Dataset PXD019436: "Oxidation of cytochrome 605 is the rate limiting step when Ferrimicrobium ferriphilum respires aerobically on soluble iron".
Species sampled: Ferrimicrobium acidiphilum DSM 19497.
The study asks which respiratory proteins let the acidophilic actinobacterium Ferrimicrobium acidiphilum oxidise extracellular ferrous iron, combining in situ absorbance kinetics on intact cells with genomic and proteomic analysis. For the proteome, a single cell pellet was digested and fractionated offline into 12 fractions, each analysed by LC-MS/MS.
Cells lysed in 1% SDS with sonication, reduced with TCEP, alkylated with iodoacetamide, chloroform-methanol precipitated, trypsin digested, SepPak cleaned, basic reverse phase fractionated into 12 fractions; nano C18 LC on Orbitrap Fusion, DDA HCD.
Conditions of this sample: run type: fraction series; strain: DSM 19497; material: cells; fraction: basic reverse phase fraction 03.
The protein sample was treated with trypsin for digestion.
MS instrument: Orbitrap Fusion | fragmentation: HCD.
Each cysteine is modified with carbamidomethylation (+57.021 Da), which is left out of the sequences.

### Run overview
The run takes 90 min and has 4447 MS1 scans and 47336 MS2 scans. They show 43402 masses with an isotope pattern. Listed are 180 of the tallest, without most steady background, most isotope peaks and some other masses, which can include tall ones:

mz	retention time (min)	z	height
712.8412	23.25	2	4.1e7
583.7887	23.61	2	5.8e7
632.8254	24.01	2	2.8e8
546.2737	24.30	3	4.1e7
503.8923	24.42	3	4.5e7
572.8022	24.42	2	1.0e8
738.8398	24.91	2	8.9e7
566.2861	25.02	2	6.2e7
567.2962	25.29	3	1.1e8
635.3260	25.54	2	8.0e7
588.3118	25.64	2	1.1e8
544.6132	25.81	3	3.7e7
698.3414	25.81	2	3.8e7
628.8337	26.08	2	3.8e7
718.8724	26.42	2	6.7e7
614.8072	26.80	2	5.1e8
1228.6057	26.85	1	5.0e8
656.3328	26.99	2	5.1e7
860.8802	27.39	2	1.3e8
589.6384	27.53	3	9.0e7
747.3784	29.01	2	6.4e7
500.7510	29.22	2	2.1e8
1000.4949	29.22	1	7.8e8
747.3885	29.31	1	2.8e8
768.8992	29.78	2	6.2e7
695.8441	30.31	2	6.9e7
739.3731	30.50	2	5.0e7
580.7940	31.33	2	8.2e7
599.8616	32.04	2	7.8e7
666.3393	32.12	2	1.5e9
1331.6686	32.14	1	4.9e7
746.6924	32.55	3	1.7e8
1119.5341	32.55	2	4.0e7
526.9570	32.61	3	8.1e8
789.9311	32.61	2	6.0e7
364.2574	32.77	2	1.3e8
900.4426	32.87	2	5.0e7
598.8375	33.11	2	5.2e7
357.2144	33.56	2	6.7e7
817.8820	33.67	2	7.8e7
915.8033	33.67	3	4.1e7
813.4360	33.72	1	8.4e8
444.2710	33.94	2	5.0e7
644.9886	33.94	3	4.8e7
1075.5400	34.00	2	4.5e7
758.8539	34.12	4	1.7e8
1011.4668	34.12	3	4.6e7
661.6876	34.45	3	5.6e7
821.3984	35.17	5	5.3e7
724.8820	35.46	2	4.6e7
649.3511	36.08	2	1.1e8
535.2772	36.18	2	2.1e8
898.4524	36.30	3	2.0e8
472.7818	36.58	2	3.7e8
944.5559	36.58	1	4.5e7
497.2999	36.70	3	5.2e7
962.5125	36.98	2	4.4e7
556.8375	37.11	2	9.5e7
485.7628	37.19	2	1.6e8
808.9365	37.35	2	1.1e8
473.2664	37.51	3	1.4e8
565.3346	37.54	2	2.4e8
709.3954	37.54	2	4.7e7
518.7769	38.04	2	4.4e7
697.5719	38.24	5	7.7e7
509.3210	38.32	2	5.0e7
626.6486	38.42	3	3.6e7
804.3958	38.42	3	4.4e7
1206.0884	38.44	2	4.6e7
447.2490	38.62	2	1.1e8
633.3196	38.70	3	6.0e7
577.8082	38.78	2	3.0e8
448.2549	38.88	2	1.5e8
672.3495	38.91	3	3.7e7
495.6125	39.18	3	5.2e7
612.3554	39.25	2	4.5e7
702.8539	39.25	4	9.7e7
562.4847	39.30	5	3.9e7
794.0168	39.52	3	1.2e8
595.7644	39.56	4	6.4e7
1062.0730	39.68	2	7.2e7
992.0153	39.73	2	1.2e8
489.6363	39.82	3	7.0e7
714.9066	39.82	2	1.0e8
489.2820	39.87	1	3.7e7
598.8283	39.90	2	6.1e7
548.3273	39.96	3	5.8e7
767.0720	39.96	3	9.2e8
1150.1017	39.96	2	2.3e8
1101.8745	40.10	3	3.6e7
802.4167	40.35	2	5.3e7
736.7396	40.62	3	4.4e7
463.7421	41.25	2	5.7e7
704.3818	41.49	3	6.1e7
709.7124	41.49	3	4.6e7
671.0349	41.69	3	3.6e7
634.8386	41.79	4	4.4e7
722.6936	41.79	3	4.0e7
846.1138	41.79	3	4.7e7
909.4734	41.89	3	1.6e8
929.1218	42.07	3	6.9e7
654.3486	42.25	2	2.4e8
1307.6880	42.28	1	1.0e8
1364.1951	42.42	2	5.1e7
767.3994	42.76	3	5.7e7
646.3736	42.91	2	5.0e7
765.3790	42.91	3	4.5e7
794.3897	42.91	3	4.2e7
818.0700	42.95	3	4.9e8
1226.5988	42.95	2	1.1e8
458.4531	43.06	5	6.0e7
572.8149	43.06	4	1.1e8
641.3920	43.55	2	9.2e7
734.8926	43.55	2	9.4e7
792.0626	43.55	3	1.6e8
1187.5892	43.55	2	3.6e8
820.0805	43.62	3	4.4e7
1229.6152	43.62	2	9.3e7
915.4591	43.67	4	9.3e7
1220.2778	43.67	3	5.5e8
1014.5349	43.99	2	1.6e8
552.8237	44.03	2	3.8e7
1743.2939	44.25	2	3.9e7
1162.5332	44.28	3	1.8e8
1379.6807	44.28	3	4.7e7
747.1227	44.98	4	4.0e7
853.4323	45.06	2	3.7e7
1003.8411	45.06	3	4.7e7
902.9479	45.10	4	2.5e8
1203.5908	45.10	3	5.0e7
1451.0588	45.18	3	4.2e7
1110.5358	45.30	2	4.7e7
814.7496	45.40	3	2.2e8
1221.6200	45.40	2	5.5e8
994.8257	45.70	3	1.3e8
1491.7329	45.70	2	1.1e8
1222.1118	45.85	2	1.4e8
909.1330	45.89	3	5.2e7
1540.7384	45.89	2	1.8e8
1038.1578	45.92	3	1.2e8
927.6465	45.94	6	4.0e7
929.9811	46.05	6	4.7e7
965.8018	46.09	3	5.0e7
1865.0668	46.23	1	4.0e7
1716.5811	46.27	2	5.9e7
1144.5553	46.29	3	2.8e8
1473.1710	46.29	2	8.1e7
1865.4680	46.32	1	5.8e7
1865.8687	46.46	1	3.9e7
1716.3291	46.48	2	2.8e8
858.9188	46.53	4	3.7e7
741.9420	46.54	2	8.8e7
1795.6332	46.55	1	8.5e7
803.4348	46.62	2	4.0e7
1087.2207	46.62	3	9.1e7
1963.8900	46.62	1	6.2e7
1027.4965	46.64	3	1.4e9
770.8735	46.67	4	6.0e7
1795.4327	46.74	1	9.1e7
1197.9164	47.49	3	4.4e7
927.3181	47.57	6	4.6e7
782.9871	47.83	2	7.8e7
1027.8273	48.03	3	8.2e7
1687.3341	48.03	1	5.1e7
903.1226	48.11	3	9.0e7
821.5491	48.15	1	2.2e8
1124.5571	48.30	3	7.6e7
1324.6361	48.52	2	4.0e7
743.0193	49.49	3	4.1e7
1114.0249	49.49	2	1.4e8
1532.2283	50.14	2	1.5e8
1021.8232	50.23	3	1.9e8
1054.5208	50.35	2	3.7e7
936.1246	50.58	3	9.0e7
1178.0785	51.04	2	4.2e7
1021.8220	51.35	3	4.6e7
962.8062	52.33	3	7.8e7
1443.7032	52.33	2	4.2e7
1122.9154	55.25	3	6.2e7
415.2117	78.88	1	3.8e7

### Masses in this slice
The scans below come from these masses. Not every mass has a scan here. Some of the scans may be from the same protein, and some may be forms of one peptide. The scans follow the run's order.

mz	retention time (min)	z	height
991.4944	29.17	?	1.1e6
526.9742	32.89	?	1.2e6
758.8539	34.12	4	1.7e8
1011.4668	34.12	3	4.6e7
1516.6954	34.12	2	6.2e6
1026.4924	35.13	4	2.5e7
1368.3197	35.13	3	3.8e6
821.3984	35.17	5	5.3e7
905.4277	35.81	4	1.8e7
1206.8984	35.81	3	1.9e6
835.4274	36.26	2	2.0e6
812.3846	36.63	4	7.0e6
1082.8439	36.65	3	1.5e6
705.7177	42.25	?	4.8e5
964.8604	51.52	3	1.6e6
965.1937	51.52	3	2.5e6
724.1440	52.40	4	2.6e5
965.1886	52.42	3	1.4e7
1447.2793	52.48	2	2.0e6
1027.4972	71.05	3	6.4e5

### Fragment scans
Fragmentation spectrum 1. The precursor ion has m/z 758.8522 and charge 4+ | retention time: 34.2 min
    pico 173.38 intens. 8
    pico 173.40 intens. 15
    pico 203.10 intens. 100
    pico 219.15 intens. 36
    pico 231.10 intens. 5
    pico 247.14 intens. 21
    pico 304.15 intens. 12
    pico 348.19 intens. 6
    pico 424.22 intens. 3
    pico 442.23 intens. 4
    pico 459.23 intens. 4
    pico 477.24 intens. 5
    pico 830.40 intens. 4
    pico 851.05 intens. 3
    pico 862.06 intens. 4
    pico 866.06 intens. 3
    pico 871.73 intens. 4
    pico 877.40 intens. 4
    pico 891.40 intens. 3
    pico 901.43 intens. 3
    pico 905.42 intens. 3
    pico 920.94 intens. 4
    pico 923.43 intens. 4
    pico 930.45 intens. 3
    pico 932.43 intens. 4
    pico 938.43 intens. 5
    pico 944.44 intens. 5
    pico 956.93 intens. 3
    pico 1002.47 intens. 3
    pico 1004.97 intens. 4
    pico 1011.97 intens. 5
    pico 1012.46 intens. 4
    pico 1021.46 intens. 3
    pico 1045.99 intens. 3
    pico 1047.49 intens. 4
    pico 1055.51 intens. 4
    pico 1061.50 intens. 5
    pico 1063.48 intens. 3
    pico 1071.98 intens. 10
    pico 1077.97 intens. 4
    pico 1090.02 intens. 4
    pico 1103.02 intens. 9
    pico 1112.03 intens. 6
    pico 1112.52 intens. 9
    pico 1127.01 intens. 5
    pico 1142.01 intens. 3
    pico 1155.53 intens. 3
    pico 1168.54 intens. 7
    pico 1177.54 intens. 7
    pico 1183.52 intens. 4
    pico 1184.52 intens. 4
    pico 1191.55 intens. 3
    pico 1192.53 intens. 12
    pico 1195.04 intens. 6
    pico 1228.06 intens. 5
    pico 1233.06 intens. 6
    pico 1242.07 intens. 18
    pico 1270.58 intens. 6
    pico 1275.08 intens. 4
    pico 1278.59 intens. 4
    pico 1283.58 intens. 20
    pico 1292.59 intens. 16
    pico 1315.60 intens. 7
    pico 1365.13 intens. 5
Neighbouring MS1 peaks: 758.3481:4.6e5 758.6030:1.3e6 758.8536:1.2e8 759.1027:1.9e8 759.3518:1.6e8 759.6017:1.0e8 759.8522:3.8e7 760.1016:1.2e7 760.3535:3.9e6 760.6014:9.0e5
Ion assignments: 203.10 [y2], 219.15 [a2], 231.10 [internal-TE], 247.14 [b2], 304.15 [y3], 348.19 [b3], 442.23 [y5-H2O], 459.23 [b4-H2O], 477.24 [b4], 877.40 [b24^3+], 1112.52 [y21^2+], 1195.04 [b21^2+], 1278.59 [y24^2+], 1315.60 [b24^2+], 1365.13 [b25^2+]
Shortlist:
1. FVTEMNSYAQSLGLHHTHYGDPSGVTPS 0.90

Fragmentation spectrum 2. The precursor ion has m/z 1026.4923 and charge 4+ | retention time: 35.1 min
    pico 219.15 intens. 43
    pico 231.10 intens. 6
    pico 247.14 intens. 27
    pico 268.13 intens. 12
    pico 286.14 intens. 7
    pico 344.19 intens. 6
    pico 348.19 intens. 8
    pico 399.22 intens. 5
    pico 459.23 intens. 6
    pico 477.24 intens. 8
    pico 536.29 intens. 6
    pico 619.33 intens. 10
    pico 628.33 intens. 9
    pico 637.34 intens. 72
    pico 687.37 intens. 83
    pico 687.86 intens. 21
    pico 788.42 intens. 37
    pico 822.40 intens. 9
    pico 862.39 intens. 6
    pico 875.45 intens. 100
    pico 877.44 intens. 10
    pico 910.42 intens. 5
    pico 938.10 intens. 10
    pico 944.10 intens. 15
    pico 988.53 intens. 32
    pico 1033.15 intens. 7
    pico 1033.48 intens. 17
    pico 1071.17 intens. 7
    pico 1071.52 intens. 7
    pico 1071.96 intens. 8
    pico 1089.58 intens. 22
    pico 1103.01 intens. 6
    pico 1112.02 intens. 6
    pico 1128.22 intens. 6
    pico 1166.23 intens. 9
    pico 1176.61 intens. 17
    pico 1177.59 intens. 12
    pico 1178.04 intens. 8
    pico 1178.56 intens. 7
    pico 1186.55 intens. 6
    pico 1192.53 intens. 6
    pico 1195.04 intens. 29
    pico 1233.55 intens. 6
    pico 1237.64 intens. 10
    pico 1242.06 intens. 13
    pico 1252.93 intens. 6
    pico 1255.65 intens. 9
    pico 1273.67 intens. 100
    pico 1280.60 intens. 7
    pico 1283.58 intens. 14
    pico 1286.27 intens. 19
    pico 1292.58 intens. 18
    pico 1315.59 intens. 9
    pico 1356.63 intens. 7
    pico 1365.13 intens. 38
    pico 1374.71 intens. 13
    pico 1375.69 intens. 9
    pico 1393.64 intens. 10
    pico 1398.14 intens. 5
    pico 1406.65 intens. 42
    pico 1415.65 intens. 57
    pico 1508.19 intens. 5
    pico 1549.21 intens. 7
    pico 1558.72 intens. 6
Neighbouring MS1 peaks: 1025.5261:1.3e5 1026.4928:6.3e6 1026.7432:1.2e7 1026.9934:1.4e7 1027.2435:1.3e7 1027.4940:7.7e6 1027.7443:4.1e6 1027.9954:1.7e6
Compared with scan 1, the neutral mass is about 1070.56 Da heavier. The peaks in common include scan 1's b2, b3, b4, b21^2+, b24^2+ and b25^2+. Shifted by that mass: that scan's y2 to 1273.67 (y12 here), y3 to 1374.71 (y13 here).
Ion assignments: 219.15 [a2], 231.10 [internal-TE], 247.14 [b2], 268.13 [internal-TPS-H2O], 286.14 [internal-TPS], 344.19 [y6^2+], 348.19 [b3], 399.22 [internal-PSTL], 459.23 [b4-H2O], 477.24 [b4], 536.29 [y10-H2O^2+], 628.33 [y12-H2O^2+], 637.34 [y12^2+], 687.37 [y6], 687.86 [y13^2+], 788.42 [y7], 875.45 [y8], 910.42 [b25^3+], 944.10 [b26^3+], 988.53 [y9], 1089.58 [y10], 1176.61 [y11], 1195.04 [b21^2+], 1255.65 [y12-H2O], 1273.67 [y12], 1286.27 [y36^3+], 1315.59 [b24^2+], 1356.63 [b25-NH3^2+], 1365.13 [b25^2+], 1374.71 [y13], 1406.65 [b26-H2O^2+], 1415.65 [b26^2+], 1549.21 [b29-H2O^2+]
Shortlist:
1. FVTEMNSYAQSLGLHHTHYGDPSGVTPSTLSTPSDQLK 0.90

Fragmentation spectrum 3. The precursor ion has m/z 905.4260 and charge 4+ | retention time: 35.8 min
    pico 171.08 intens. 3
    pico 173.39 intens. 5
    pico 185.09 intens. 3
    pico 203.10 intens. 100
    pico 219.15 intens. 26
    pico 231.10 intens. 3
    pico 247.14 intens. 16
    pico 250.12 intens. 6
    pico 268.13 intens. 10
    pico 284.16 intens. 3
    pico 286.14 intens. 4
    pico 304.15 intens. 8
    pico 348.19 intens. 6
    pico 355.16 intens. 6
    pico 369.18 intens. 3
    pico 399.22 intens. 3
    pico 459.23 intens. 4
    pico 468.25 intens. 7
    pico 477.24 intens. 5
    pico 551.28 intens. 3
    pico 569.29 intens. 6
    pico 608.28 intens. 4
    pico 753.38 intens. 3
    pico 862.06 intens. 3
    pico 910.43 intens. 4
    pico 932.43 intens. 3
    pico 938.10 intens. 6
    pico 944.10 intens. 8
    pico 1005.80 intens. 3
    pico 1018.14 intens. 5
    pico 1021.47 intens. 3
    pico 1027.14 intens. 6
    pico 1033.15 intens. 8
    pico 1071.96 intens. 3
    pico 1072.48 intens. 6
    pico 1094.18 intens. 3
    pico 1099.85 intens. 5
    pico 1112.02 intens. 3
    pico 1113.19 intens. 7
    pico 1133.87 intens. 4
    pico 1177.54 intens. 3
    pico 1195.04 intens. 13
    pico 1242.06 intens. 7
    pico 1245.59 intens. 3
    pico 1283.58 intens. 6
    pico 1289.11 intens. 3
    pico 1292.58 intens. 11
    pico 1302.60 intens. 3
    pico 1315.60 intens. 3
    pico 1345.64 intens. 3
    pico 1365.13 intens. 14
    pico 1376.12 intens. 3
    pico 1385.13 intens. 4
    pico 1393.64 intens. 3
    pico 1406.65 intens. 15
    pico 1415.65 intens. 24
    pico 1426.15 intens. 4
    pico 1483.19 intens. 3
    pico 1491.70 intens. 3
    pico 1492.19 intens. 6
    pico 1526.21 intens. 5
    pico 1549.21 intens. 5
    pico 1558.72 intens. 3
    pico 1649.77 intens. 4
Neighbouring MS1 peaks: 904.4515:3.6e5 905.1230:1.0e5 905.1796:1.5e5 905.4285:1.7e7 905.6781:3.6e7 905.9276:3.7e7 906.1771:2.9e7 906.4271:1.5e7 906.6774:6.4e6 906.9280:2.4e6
Against scan 2, this peptide measures about 484.27 Da lighter. Shared peaks include that scan's b3, b4, b21^2+, b24^2+, b25^2+, b25^3+, b26^2+ and b26^3+. Shifted by that mass: that scan's y6 to 203.10 (y2 here), y7 to 304.15 (y3 here).
Ion assignments: 185.09 [y2-H2O], 203.10 [y2], 219.15 [a2], 231.10 [internal-TE], 247.14 [b2], 286.14 [y3-H2O], 304.15 [y3], 348.19 [b3], 399.22 [internal-PSTL], 459.23 [b4-H2O], 477.24 [b4], 608.28 [b5], 910.43 [b25^3+], 944.10 [b26^3+], 1195.04 [b21^2+], 1315.60 [b24^2+], 1365.13 [b25^2+], 1406.65 [b26-H2O^2+], 1415.65 [b26^2+], 1549.21 [b29-H2O^2+], 1649.77 [b31-NH3^2+]
Shortlist:
1. FVTEMNSYAQSLGLHHTHYGDPSGVTPSTLSTPS 0.90

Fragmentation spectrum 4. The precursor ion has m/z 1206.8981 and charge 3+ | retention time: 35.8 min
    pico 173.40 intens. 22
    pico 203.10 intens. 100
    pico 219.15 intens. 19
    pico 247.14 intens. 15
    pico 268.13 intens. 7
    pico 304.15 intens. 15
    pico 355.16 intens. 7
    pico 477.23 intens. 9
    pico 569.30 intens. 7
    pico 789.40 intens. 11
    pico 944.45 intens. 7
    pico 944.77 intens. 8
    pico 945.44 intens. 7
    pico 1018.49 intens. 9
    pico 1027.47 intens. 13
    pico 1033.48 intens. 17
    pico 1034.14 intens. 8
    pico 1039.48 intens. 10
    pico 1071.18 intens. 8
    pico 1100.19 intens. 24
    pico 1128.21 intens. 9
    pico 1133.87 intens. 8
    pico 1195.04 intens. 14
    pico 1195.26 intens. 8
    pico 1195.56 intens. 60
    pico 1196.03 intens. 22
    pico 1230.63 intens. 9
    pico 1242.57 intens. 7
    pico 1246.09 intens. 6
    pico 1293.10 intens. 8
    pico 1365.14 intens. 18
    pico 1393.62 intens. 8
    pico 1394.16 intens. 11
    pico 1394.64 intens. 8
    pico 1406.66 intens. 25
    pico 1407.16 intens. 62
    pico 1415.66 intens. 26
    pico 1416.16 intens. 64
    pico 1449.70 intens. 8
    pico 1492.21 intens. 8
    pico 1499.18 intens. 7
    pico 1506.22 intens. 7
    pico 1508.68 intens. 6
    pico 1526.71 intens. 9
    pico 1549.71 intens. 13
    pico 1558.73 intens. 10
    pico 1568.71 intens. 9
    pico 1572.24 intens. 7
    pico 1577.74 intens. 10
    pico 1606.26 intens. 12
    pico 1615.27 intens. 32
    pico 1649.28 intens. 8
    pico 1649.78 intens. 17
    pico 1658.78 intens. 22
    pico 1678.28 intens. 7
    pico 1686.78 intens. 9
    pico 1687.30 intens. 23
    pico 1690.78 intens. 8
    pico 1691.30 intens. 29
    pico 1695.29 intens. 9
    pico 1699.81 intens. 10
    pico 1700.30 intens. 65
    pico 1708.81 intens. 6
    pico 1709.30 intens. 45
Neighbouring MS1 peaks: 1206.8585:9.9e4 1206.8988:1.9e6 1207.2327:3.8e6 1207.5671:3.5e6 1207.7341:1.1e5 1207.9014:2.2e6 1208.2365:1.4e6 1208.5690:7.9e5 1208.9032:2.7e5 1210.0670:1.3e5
Same neutral mass as scan 3, in a different charge state and at about the same time. Recurring here: scan 3's b2, b4, b21^2+, b25^2+, b26^2+, y2 and y3.
Ion assignments: 203.10 [y2], 219.15 [a2], 247.14 [b2], 304.15 [y3], 477.23 [b4], 789.40 [y8], 1018.49 [b18-H2O^2+], 1027.47 [b18^2+], 1039.48 [y20^2+], 1195.04 [b21^2+], 1230.63 [y13], 1365.14 [b25^2+], 1406.66 [b26-H2O^2+], 1407.16 [b26-NH3^2+], 1415.66 [b26^2+], 1416.16 [b26^2+ iso1], 1499.18 [b28-NH3^2+], 1506.22 [y29^2+], 1549.71 [b29-NH3^2+], 1606.26 [b30-NH3^2+], 1649.28 [b31-H2O^2+], 1649.78 [b31-NH3^2+], 1678.28 [y32-NH3^2+], 1686.78 [y32^2+], 1699.81 [b32-H2O^2+], 1700.30 [b32-NH3^2+], 1708.81 [b32^2+]
Shortlist:
1. FVTEMNSYAQSLGLHHTHYGDPSGVTPSTLSTPS 0.90

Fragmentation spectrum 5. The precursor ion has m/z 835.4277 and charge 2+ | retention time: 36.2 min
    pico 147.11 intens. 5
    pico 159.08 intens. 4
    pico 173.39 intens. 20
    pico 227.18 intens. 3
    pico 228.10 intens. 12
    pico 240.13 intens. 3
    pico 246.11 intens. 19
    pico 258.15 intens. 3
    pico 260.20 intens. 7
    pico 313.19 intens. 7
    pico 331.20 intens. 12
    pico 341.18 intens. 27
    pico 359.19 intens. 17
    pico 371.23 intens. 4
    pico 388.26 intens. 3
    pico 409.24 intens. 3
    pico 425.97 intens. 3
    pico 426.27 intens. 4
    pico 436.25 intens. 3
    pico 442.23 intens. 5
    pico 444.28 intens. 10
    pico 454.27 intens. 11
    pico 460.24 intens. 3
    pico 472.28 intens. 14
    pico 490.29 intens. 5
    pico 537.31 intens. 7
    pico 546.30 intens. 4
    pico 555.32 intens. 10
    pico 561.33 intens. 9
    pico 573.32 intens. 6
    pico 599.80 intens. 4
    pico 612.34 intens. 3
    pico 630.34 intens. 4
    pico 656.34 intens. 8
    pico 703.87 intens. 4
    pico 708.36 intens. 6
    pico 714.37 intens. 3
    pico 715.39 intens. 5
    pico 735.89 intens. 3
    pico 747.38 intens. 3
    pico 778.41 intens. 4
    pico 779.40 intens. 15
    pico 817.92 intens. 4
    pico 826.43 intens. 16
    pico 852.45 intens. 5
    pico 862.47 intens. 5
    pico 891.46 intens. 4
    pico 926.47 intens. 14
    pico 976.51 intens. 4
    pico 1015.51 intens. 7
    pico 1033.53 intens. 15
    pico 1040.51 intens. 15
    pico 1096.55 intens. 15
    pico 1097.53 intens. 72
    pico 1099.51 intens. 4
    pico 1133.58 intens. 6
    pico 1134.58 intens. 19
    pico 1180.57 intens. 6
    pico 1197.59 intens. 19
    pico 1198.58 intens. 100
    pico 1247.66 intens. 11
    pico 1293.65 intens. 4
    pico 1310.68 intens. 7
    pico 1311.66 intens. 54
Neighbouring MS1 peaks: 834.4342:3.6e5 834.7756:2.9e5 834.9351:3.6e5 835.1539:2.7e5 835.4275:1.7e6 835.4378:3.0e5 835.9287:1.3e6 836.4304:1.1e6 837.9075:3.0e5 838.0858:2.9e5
Ion assignments: 147.11 [y1], 159.08 [b2], 227.18 [internal-IL], 228.10 [b3-H2O], 240.13 [internal-GSI-H2O], 246.11 [b3], 258.15 [internal-GSI], 260.20 [y2], 331.20 [a4], 341.18 [b4-H2O], 359.19 [b4], 371.23 [y3-H2O], 444.28 [a5], 454.27 [b5-H2O], 472.28 [b5], 490.29 [y4], 555.32 [b6-H2O], 561.33 [y5], 573.32 [b6], 599.80 [y11^2+], 612.34 [b7-H2O], 630.34 [b7], 656.34 [y12^2+], 703.87 [y13-H2O^2+], 708.36 [y6], 747.38 [y14-H2O^2+], 779.40 [y7], 826.43 [p-H2O^2+], 862.47 [y8-CH4SO], 891.46 [b9], 926.47 [y8], 976.51 [y9-CH4SO], 1033.53 [y10-CH4SO], 1040.51 [y9], 1097.53 [y10], 1134.58 [y11-CH4SO], 1180.57 [b12], 1198.58 [y11], 1247.66 [y12-CH4SO], 1293.65 [y12-H2O], 1311.66 [y12]
Shortlist:
1. TGSILTGNFAM(ox)ATQ(deam)IK 0.70
2. something unlisted 0.30

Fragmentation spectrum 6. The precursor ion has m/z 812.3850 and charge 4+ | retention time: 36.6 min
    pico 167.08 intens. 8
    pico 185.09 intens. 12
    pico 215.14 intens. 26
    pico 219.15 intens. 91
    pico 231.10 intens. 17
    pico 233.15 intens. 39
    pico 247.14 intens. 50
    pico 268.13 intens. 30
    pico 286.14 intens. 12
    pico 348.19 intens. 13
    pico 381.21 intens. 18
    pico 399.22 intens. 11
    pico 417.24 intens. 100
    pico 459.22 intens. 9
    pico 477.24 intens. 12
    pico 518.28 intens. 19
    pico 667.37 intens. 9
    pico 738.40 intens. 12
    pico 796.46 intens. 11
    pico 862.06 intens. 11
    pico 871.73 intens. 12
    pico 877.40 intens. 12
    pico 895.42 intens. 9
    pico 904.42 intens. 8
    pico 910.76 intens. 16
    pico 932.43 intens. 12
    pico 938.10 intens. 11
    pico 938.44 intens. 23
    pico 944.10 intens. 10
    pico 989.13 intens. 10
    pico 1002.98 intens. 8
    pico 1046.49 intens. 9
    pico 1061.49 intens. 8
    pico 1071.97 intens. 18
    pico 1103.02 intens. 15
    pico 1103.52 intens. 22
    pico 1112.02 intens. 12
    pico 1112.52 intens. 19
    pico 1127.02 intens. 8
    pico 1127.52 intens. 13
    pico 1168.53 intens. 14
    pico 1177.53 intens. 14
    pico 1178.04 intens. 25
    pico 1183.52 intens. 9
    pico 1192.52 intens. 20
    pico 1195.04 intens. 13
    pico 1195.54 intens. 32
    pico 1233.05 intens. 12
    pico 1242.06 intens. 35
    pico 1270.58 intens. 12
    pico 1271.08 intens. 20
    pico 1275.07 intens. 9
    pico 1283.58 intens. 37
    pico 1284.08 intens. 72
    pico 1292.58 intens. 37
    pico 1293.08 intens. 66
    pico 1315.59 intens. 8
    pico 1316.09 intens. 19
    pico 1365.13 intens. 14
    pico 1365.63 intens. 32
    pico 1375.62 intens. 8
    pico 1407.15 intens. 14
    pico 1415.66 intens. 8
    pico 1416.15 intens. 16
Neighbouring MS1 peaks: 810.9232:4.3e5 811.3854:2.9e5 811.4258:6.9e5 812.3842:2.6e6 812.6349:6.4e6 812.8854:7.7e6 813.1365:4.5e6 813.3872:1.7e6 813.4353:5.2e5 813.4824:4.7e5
Against scan 1, the neutral mass is about 214.13 Da heavier. Shared peaks include scan 1's b2, b3, b4, b21^2+, b24^2+, b24^3+ and b25^2+. Moved by the same mass: that scan's y2 to 417.24 (y4 here), y3 to 518.28 (y5 here).
Ion assignments: 215.14 [y2-H2O], 219.15 [a2], 233.15 [y2], 247.14 [b2], 268.13 [internal-TPS-H2O], 286.14 [internal-TPS], 348.19 [b3], 399.22 [y4-H2O], 417.24 [y4], 459.22 [b4-H2O], 477.24 [b4], 518.28 [y5], 877.40 [b24^3+], 944.10 [b26^3+], 1195.04 [b21^2+], 1195.54 [b21^2+ iso1], 1315.59 [b24^2+], 1316.09 [b24^2+ iso1], 1365.13 [b25^2+], 1365.63 [b25^2+ iso1], 1407.15 [b26-NH3^2+], 1415.66 [b26^2+], 1416.15 [b26^2+ iso1]
Shortlist:
1. FVTEMNSYAQSLGLHHTHYGDPSGVTPSTL 0.90

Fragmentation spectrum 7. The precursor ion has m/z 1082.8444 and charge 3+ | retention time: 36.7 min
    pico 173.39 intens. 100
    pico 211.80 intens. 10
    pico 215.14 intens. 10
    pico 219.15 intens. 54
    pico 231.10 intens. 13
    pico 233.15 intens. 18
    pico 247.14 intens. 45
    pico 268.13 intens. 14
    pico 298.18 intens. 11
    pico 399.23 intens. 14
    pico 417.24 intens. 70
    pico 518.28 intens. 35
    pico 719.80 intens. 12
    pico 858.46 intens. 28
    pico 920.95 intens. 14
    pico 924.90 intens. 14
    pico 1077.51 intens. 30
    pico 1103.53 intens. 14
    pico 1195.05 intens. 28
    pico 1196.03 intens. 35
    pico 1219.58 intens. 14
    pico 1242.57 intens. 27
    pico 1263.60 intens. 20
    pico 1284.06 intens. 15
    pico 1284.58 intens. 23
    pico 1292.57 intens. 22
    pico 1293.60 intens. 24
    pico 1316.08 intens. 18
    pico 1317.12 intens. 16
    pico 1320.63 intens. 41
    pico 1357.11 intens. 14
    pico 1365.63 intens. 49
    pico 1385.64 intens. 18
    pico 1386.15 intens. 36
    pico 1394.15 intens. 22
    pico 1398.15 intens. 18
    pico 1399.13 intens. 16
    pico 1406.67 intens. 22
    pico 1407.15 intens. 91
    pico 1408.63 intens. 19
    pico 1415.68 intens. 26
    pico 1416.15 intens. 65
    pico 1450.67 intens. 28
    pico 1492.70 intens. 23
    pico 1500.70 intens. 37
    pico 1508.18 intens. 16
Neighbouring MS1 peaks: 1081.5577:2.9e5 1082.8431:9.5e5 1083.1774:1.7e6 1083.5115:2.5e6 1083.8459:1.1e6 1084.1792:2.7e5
The same neutral mass as scan 6, at another charge and at about the same time. Shared peaks include that scan's b2, b21^2+, y2, y4 and y5.
Ion assignments: 215.14 [y2-H2O], 219.15 [a2], 233.15 [y2], 247.14 [b2], 399.23 [y4-H2O], 417.24 [y4], 518.28 [y5], 858.46 [y9], 1195.05 [b21^2+], 1219.58 [y23^2+], 1385.64 [y26^2+], 1407.15 [b26-NH3^2+], 1500.70 [y28^2+]
Shortlist:
1. FVTEMNSYAQSLGLHHTHYGDPSGVTPSTL 0.60
2. something unlisted 0.40

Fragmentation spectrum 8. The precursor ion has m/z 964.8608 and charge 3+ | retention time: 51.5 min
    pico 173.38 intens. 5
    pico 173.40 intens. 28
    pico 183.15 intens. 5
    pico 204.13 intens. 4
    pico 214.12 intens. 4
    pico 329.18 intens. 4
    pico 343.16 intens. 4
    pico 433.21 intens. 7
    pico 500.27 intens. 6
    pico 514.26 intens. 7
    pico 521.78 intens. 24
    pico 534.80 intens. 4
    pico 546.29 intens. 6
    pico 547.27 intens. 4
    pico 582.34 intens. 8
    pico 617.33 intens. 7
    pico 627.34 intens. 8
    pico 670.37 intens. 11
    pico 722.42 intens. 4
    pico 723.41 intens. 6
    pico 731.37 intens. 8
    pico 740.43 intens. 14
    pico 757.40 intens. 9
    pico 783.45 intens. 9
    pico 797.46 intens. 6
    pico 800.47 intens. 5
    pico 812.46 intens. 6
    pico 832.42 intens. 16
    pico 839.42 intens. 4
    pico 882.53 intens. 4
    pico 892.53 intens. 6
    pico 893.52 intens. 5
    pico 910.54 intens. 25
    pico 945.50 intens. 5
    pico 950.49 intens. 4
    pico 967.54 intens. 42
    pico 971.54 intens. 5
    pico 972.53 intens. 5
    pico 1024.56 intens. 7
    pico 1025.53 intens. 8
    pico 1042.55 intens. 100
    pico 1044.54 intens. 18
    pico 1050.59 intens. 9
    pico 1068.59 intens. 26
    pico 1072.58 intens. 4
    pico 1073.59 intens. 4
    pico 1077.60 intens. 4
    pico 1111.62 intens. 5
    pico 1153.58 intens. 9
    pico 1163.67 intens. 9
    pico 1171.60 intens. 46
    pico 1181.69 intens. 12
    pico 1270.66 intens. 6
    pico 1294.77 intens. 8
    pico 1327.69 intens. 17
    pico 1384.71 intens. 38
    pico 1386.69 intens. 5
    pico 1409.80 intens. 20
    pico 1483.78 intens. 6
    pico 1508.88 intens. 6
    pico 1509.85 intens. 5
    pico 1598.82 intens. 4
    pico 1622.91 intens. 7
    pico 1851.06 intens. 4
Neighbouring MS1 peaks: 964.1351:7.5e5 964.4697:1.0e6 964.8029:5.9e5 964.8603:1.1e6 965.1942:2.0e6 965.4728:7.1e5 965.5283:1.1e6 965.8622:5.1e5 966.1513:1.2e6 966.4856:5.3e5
Ion assignments: 204.13 [y2], 214.12 [internal-VGG], 329.18 [internal-SQL], 343.16 [internal-LND], 433.21 [y4], 514.26 [b5], 521.78 [y10^2+], 546.29 [y5], 617.33 [y6], 627.34 [b6], 722.42 [b7-H2O], 723.41 [b7-NH3], 731.37 [y7], 740.43 [b7], 797.46 [b8], 832.42 [y8], 892.53 [b9-H2O], 893.52 [b9-NH3], 910.54 [b9], 945.50 [y9], 1025.53 [y10-NH3], 1042.55 [y10], 1050.59 [b11-H2O], 1068.59 [b11], 1153.58 [y11-H2O], 1163.67 [b12-H2O], 1171.60 [y11], 1181.69 [b12], 1270.66 [y12], 1294.77 [b13], 1327.69 [y13], 1384.71 [y14], 1409.80 [b14], 1483.78 [y15], 1508.88 [b15], 1598.82 [y16], 1622.91 [b17]
Shortlist:
1. LGQSQLLGLGTILDVGGVQ(deam)PLTNALNDGK 0.99

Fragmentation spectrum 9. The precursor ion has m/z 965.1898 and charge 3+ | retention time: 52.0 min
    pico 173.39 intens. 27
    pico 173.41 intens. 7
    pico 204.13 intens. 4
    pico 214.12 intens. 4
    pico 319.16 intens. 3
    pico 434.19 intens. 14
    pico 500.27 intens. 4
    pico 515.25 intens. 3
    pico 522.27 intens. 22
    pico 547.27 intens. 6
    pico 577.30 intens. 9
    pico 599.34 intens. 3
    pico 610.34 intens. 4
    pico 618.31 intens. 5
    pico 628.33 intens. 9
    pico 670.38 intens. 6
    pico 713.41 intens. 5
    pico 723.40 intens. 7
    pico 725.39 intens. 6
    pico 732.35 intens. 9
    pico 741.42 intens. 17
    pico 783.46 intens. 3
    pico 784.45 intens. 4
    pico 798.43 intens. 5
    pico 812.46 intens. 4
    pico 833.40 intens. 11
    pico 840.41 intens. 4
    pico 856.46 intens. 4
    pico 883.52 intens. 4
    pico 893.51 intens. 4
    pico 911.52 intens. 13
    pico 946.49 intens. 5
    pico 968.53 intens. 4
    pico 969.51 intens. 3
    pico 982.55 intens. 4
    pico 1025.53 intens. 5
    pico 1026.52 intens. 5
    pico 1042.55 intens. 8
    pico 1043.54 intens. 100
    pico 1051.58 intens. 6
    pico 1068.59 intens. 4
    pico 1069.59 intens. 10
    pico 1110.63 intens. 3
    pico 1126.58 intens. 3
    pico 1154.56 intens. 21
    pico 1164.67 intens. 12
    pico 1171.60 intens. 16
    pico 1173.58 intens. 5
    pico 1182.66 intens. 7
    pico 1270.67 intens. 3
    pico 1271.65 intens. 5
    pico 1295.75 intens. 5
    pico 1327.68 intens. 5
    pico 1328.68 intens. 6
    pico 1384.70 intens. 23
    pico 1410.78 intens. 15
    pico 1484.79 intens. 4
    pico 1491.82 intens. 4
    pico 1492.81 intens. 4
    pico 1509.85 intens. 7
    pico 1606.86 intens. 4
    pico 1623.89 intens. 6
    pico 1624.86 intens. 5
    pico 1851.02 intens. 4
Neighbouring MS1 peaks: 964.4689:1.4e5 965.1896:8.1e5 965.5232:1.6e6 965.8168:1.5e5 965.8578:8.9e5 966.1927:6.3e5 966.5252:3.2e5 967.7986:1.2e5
Ion assignments: 204.13 [y2], 214.12 [internal-VGG], 319.16 [y3], 434.19 [y4], 515.25 [b5], 522.27 [y10^2+], 547.27 [y5], 577.30 [y11-H2O^2+], 618.31 [y6], 628.33 [b6], 723.40 [b7-H2O], 732.35 [y7], 741.42 [b7], 798.43 [b8], 833.40 [y8], 856.46 [y17^2+], 893.51 [b9-H2O], 911.52 [b9], 946.49 [y9], 968.53 [b10], 1025.53 [y10-H2O], 1026.52 [y10-NH3], 1043.54 [y10], 1051.58 [b11-H2O], 1069.59 [b11], 1154.56 [y11-NH3], 1164.67 [b12-H2O], 1171.60 [y11], 1182.66 [b12], 1270.67 [y12], 1295.75 [b13], 1327.68 [y13], 1328.68 [y13 iso1], 1384.70 [y14], 1410.78 [b14], 1491.82 [b15-H2O], 1492.81 [b15-NH3], 1509.85 [b15], 1606.86 [b17-NH3], 1623.89 [b17], 1851.02 [b19]
Shortlist:
1. LGQSQ(deam)LLGLGTILDVGGVQPLTNALN(deam)DGK 0.50
2. LGQ(deam)SQLLGLGTILDVGGVQPLTNALN(deam)DGK 0.45

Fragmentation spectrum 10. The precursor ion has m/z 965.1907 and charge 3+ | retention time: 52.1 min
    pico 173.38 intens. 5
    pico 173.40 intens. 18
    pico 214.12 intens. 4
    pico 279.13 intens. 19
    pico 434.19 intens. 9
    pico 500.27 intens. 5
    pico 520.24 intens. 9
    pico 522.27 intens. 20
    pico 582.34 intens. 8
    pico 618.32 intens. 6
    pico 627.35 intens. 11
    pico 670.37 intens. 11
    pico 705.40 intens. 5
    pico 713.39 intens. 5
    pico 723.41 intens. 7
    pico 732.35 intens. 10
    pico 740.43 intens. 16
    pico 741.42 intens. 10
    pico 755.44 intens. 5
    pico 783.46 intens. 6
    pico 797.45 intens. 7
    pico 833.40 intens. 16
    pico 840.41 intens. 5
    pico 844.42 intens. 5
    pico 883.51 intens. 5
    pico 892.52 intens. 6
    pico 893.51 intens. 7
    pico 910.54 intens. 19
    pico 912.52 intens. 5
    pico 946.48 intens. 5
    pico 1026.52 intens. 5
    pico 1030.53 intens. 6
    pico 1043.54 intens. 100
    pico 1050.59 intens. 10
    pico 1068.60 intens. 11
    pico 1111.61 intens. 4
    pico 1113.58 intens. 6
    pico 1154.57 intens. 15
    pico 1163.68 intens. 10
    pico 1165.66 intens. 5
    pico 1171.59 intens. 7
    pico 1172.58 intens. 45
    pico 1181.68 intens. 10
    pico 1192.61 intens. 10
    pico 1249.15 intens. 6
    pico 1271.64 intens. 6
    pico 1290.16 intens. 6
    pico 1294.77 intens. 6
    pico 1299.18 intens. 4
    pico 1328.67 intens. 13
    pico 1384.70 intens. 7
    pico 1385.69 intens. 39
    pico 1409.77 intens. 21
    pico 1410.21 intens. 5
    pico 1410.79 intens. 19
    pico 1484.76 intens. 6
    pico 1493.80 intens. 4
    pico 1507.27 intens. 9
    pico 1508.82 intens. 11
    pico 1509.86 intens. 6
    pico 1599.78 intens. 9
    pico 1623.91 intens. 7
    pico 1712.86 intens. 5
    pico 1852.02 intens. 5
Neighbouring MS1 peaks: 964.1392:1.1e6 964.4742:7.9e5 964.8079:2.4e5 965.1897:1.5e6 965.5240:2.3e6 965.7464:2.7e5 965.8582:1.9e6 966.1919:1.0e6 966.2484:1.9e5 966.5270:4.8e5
Against scan 8, this peptide measures about 0.99 Da heavier. The peaks in common include that scan's b6, b7, b8, b9, b11, b12 and b13. Moved by the same mass: scan 8's y4 to 434.19, y6 to 618.32, y7 to 732.35, y8 to 833.40, y9 to 946.48.
Ion assignments: 214.12 [internal-VGG], 434.19 [y4], 522.27 [y10^2+], 618.32 [y6], 627.35 [b6], 723.41 [b7-NH3], 732.35 [y7], 740.43 [b7], 797.45 [b8], 833.40 [y8], 892.52 [b9-H2O], 893.51 [b9-NH3], 910.54 [b9], 946.48 [y9], 1026.52 [y10-NH3], 1043.54 [y10], 1050.59 [b11-H2O], 1068.60 [b11], 1154.57 [y11-H2O], 1163.68 [b12-H2O], 1172.58 [y11], 1181.68 [b12], 1271.64 [y12], 1294.77 [b13], 1328.67 [y13], 1385.69 [y14], 1484.76 [y15], 1599.78 [y16], 1712.86 [y17]
Shortlist:
1. LGQSQLLGLGTILDVGGVQ(deam)PLTNALN(deam)DGK 0.98

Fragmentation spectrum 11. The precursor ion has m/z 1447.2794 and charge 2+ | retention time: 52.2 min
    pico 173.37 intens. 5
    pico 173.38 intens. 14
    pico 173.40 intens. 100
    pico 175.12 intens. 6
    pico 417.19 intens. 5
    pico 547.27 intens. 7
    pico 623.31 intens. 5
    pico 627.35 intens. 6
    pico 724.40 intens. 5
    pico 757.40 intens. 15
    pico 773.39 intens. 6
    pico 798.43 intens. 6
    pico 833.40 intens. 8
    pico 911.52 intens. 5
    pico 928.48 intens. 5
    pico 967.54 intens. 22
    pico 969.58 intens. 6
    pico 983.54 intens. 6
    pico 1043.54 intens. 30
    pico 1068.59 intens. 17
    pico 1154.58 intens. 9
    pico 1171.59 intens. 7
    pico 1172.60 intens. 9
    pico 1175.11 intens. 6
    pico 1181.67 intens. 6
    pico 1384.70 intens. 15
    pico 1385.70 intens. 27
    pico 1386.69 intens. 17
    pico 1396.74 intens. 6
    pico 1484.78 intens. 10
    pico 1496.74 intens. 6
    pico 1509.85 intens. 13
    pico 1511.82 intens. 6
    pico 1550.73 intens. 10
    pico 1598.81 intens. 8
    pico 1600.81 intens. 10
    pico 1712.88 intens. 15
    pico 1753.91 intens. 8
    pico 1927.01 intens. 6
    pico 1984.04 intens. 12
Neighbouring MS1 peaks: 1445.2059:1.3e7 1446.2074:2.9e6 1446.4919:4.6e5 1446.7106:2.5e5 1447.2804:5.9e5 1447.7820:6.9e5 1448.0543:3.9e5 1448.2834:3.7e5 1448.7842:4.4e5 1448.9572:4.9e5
The same neutral mass as scan 10, at another charge and at about the same time. The peaks in common include that scan's b11, b12, y8, y10, y11, y14, y15 and y17.
Ion assignments: 547.27 [y5], 627.35 [b6], 833.40 [y8], 928.48 [y9-H2O], 967.54 [b10], 1043.54 [y10], 1068.59 [b11], 1154.58 [y11-H2O], 1172.60 [y11], 1181.67 [b12], 1385.70 [y14], 1484.78 [y15], 1712.88 [y17], 1927.01 [y19], 1984.04 [y20]
Shortlist:
1. LGQSQLLGLGTILDVGGVQ(deam)PLTNALN(deam)DGK 0.55
2. LGQSQLLGLGTILDVGGVQ(deam)PLTN(deam)ALNDGK 0.10
3. something unlisted 0.35

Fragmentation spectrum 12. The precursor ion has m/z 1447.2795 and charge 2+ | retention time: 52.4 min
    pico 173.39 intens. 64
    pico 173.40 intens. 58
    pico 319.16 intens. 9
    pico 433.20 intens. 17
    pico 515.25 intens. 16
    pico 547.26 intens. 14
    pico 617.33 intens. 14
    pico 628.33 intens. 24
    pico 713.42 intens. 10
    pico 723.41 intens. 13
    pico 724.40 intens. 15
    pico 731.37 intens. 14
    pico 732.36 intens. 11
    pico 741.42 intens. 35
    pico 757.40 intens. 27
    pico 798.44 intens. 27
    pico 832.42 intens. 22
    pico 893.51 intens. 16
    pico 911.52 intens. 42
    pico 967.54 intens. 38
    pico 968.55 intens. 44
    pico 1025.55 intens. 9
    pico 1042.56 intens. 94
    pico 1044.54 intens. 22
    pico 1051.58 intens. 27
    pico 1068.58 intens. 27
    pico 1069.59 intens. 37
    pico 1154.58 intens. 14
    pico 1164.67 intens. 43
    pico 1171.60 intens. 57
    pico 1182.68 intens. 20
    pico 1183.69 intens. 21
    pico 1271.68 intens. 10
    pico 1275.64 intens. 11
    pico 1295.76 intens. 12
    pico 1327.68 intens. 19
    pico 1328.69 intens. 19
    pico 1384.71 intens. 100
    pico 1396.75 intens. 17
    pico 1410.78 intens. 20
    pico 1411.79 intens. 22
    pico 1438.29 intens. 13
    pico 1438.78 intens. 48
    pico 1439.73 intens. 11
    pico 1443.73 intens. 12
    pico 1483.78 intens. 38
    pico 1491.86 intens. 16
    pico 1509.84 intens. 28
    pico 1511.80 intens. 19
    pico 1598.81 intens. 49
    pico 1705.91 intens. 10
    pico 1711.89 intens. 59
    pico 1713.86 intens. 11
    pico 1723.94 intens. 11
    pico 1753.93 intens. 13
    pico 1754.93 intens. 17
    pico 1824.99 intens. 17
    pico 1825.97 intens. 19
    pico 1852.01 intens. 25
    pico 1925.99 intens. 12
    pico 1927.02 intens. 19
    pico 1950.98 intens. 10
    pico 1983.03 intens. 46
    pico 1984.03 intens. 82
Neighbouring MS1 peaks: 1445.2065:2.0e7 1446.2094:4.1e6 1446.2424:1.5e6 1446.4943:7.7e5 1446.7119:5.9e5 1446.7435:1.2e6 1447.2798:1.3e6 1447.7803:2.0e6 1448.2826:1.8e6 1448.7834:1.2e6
Relative to scan 8, the neutral mass is about 0.98 Da heavier. Shared peaks include that scan's y7, y8, y10, y11, y13, y14, y15 and y16. Moved by the same mass: that scan's b5 to 515.25, b6 to 628.33, b7 to 741.42, b8 to 798.44, b9 to 911.52.
Ion assignments: 319.16 [y3], 433.20 [y4], 515.25 [b5], 617.33 [y6], 628.33 [b6], 713.42 [a7], 723.41 [b7-H2O], 724.40 [b7-NH3], 731.37 [y7], 741.42 [b7], 798.44 [b8], 832.42 [y8], 893.51 [b9-H2O], 911.52 [b9], 968.55 [b10], 1042.56 [y10], 1051.58 [b11-H2O], 1069.59 [b11], 1154.58 [y11-NH3], 1164.67 [b12-H2O], 1171.60 [y11], 1182.68 [b12], 1183.69 [b12 iso1], 1295.76 [b13], 1327.68 [y13], 1328.69 [y13 iso1], 1384.71 [y14], 1410.78 [b14], 1411.79 [b14 iso1], 1438.29 [p-H2O^2+], 1438.78 [p-NH3^2+], 1483.78 [y15], 1491.86 [b15-H2O], 1509.84 [b15], 1598.81 [y16], 1711.89 [y17], 1824.99 [y18], 1852.01 [b19], 1983.03 [y20], 1984.03 [y20 iso1]
Shortlist:
1. LGQ(deam)SQLLGLGTILDVGGVQ(deam)PLTNALNDGK 0.50
2. LGQSQ(deam)LLGLGTILDVGGVQ(deam)PLTNALNDGK 0.45

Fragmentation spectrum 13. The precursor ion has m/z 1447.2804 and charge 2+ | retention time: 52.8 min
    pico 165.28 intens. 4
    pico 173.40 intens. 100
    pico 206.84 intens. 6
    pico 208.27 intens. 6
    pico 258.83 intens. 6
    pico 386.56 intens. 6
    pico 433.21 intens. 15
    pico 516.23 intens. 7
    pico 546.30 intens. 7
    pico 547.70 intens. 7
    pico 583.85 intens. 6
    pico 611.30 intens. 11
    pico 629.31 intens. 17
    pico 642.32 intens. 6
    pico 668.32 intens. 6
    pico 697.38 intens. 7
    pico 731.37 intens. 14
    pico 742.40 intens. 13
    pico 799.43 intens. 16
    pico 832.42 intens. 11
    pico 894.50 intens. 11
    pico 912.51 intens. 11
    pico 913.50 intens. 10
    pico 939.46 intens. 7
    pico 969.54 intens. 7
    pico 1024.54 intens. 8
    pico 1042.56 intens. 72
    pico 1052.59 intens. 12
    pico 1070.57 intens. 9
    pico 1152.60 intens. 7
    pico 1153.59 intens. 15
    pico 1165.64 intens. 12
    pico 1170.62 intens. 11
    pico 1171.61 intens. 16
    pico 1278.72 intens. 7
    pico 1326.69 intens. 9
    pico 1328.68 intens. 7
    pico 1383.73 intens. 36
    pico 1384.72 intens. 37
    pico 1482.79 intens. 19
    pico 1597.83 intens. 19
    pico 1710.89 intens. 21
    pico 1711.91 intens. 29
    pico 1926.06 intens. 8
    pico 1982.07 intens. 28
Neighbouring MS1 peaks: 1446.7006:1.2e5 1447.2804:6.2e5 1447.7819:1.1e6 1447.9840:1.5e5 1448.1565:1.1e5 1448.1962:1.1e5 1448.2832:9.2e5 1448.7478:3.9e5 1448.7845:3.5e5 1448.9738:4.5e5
Compared with scan 8, the neutral mass is about 0.99 Da heavier. The peaks in common include scan 8's y4, y5, y7, y8 and y10.
Ion assignments: 433.21 [y4], 516.23 [b5], 546.30 [y5], 611.30 [b6-H2O], 629.31 [b6], 731.37 [y7], 742.40 [b7], 799.43 [b8], 832.42 [y8], 894.50 [b9-H2O], 912.51 [b9], 969.54 [b10], 1024.54 [y10-H2O], 1042.56 [y10], 1070.57 [b11], 1152.60 [y11-H2O], 1153.59 [y11-NH3], 1165.64 [b12-H2O], 1170.62 [y11], 1278.72 [b13-H2O], 1326.69 [y13], 1383.73 [y14], 1384.72 [y14 iso1], 1482.79 [y15], 1597.83 [y16], 1710.89 [y17], 1982.07 [y20]
Shortlist:
1. LGQ(deam)SQ(deam)LLGLGTILDVGGVQPLTNALNDGK 0.95

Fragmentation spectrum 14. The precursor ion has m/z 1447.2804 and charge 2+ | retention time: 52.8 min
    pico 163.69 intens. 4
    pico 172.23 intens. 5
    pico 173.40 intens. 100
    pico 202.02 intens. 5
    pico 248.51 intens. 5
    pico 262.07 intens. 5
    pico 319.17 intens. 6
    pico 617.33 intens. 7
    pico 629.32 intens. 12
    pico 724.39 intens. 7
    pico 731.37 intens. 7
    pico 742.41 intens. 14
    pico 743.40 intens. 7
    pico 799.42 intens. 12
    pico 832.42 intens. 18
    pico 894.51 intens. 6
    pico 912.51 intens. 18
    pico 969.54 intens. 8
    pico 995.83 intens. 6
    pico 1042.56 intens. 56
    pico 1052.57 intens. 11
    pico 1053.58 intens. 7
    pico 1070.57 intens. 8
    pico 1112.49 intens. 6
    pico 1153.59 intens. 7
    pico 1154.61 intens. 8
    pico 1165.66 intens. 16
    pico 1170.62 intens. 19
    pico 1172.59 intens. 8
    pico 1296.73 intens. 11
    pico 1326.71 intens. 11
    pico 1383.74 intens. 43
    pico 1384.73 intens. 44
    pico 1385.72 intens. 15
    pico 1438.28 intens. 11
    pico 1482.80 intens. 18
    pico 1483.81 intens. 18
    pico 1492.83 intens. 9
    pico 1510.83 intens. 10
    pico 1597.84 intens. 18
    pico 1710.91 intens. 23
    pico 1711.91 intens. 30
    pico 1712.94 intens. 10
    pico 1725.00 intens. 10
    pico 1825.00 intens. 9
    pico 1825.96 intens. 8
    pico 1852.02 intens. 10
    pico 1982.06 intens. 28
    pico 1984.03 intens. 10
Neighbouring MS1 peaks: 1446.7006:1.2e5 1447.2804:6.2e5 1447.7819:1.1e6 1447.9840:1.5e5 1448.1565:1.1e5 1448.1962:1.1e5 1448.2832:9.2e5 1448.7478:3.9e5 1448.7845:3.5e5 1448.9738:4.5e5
The same precursor as scan 13 and at about the same time. Recurring here: that scan's y10, y11, y13, y14, y15, y16, y17 and y20.
Ion assignments: 319.17 [y3], 617.33 [y6], 629.32 [b6], 724.39 [b7-H2O], 731.37 [y7], 742.41 [b7], 799.42 [b8], 832.42 [y8], 894.51 [b9-H2O], 912.51 [b9], 969.54 [b10], 1042.56 [y10], 1052.57 [b11-H2O], 1070.57 [b11], 1153.59 [y11-NH3], 1165.66 [b12-H2O], 1170.62 [y11], 1296.73 [b13], 1326.71 [y13], 1383.74 [y14], 1384.73 [y14 iso1], 1438.28 [p-H2O^2+], 1482.80 [y15], 1483.81 [y15 iso1], 1492.83 [b15-H2O], 1510.83 [b15], 1597.84 [y16], 1710.91 [y17], 1711.91 [y17 iso1], 1852.02 [b19], 1982.06 [y20]
Shortlist:
1. LGQ(deam)SQ(deam)LLGLGTILDVGGVQPLTNALNDGK 0.90

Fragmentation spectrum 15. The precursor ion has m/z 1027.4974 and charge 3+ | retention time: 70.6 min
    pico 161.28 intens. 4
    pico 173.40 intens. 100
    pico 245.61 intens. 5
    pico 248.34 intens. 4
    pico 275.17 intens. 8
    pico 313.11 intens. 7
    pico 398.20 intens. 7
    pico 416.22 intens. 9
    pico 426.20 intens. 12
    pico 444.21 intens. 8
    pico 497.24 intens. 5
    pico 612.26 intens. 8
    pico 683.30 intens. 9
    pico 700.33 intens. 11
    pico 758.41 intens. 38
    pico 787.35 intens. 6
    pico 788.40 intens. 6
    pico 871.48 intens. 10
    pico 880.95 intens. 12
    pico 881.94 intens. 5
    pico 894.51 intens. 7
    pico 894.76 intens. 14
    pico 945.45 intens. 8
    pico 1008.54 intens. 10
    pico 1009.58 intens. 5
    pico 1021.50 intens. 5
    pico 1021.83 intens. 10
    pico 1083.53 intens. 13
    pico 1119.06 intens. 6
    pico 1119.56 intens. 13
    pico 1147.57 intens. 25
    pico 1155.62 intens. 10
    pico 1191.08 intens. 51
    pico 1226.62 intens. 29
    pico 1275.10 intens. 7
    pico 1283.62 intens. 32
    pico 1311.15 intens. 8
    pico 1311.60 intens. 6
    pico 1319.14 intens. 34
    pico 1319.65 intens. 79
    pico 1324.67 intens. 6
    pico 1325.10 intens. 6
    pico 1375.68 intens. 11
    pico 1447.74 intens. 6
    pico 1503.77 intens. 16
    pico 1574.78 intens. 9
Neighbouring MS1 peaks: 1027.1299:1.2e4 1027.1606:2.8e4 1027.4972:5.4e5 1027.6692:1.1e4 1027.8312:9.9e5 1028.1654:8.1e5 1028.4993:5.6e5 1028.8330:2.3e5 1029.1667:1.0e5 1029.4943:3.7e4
Ion assignments: nothing assigned
Shortlist: no peptide assigned

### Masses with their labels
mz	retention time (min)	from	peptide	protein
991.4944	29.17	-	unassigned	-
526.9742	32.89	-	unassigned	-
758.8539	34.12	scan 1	FVTEMNSYAQSLGLHHTHYGDPSGVTPS	D-alanyl-D-alanine carboxypeptidase (A0A0D8FWD0)
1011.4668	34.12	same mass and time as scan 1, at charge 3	FVTEMNSYAQSLGLHHTHYGDPSGVTPS	D-alanyl-D-alanine carboxypeptidase (A0A0D8FWD0)
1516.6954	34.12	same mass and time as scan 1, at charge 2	FVTEMNSYAQSLGLHHTHYGDPSGVTPS	D-alanyl-D-alanine carboxypeptidase (A0A0D8FWD0)
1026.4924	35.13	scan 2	FVTEMNSYAQSLGLHHTHYGDPSGVTPSTLSTPSDQLK	D-alanyl-D-alanine carboxypeptidase (A0A0D8FWD0)
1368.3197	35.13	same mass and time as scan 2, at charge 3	FVTEMNSYAQSLGLHHTHYGDPSGVTPSTLSTPSDQLK	D-alanyl-D-alanine carboxypeptidase (A0A0D8FWD0)
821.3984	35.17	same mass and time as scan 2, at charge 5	FVTEMNSYAQSLGLHHTHYGDPSGVTPSTLSTPSDQLK	D-alanyl-D-alanine carboxypeptidase (A0A0D8FWD0)
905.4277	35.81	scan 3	FVTEMNSYAQSLGLHHTHYGDPSGVTPSTLSTPS	D-alanyl-D-alanine carboxypeptidase (A0A0D8FWD0)
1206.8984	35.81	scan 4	FVTEMNSYAQSLGLHHTHYGDPSGVTPSTLSTPS	D-alanyl-D-alanine carboxypeptidase (A0A0D8FWD0)
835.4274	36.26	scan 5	TGSILTGNFAM(ox)ATQ(deam)IK (uncertain)	D-alanyl-D-alanine carboxypeptidase (A0A0D8FWD0), if the peptide is right
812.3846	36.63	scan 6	FVTEMNSYAQSLGLHHTHYGDPSGVTPSTL	D-alanyl-D-alanine carboxypeptidase (A0A0D8FWD0)
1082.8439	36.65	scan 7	FVTEMNSYAQSLGLHHTHYGDPSGVTPSTL (uncertain)	D-alanyl-D-alanine carboxypeptidase (A0A0D8FWD0), if the peptide is right
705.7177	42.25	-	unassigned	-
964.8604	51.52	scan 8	LGQSQLLGLGTILDVGGVQ(deam)PLTNALNDGK	D-alanyl-D-alanine carboxypeptidase (A0A0D8FWD0)
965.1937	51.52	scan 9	LGQSQ(deam)LLGLGTILDVGGVQPLTNALN(deam)DGK (site uncertain)	D-alanyl-D-alanine carboxypeptidase (A0A0D8FWD0)
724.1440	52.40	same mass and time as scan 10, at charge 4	LGQSQLLGLGTILDVGGVQ(deam)PLTNALN(deam)DGK	D-alanyl-D-alanine carboxypeptidase (A0A0D8FWD0)
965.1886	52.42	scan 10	LGQSQLLGLGTILDVGGVQ(deam)PLTNALN(deam)DGK	D-alanyl-D-alanine carboxypeptidase (A0A0D8FWD0)
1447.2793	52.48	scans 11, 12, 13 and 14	LGQ(deam)SQ(deam)LLGLGTILDVGGVQPLTNALNDGK	D-alanyl-D-alanine carboxypeptidase (A0A0D8FWD0)
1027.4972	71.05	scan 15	unassigned	-

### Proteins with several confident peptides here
- Scans 1, 2, 3, 4, 6, 8, 9, 10, 12, 13 and 14: 5 peptides of D-alanyl-D-alanine carboxypeptidase (FEAC_08450, A0A0D8FWD0). These scans cover residues 191-228 and 289-317 of its 421 residues. Scans 5, 7 and 11 may belong here too.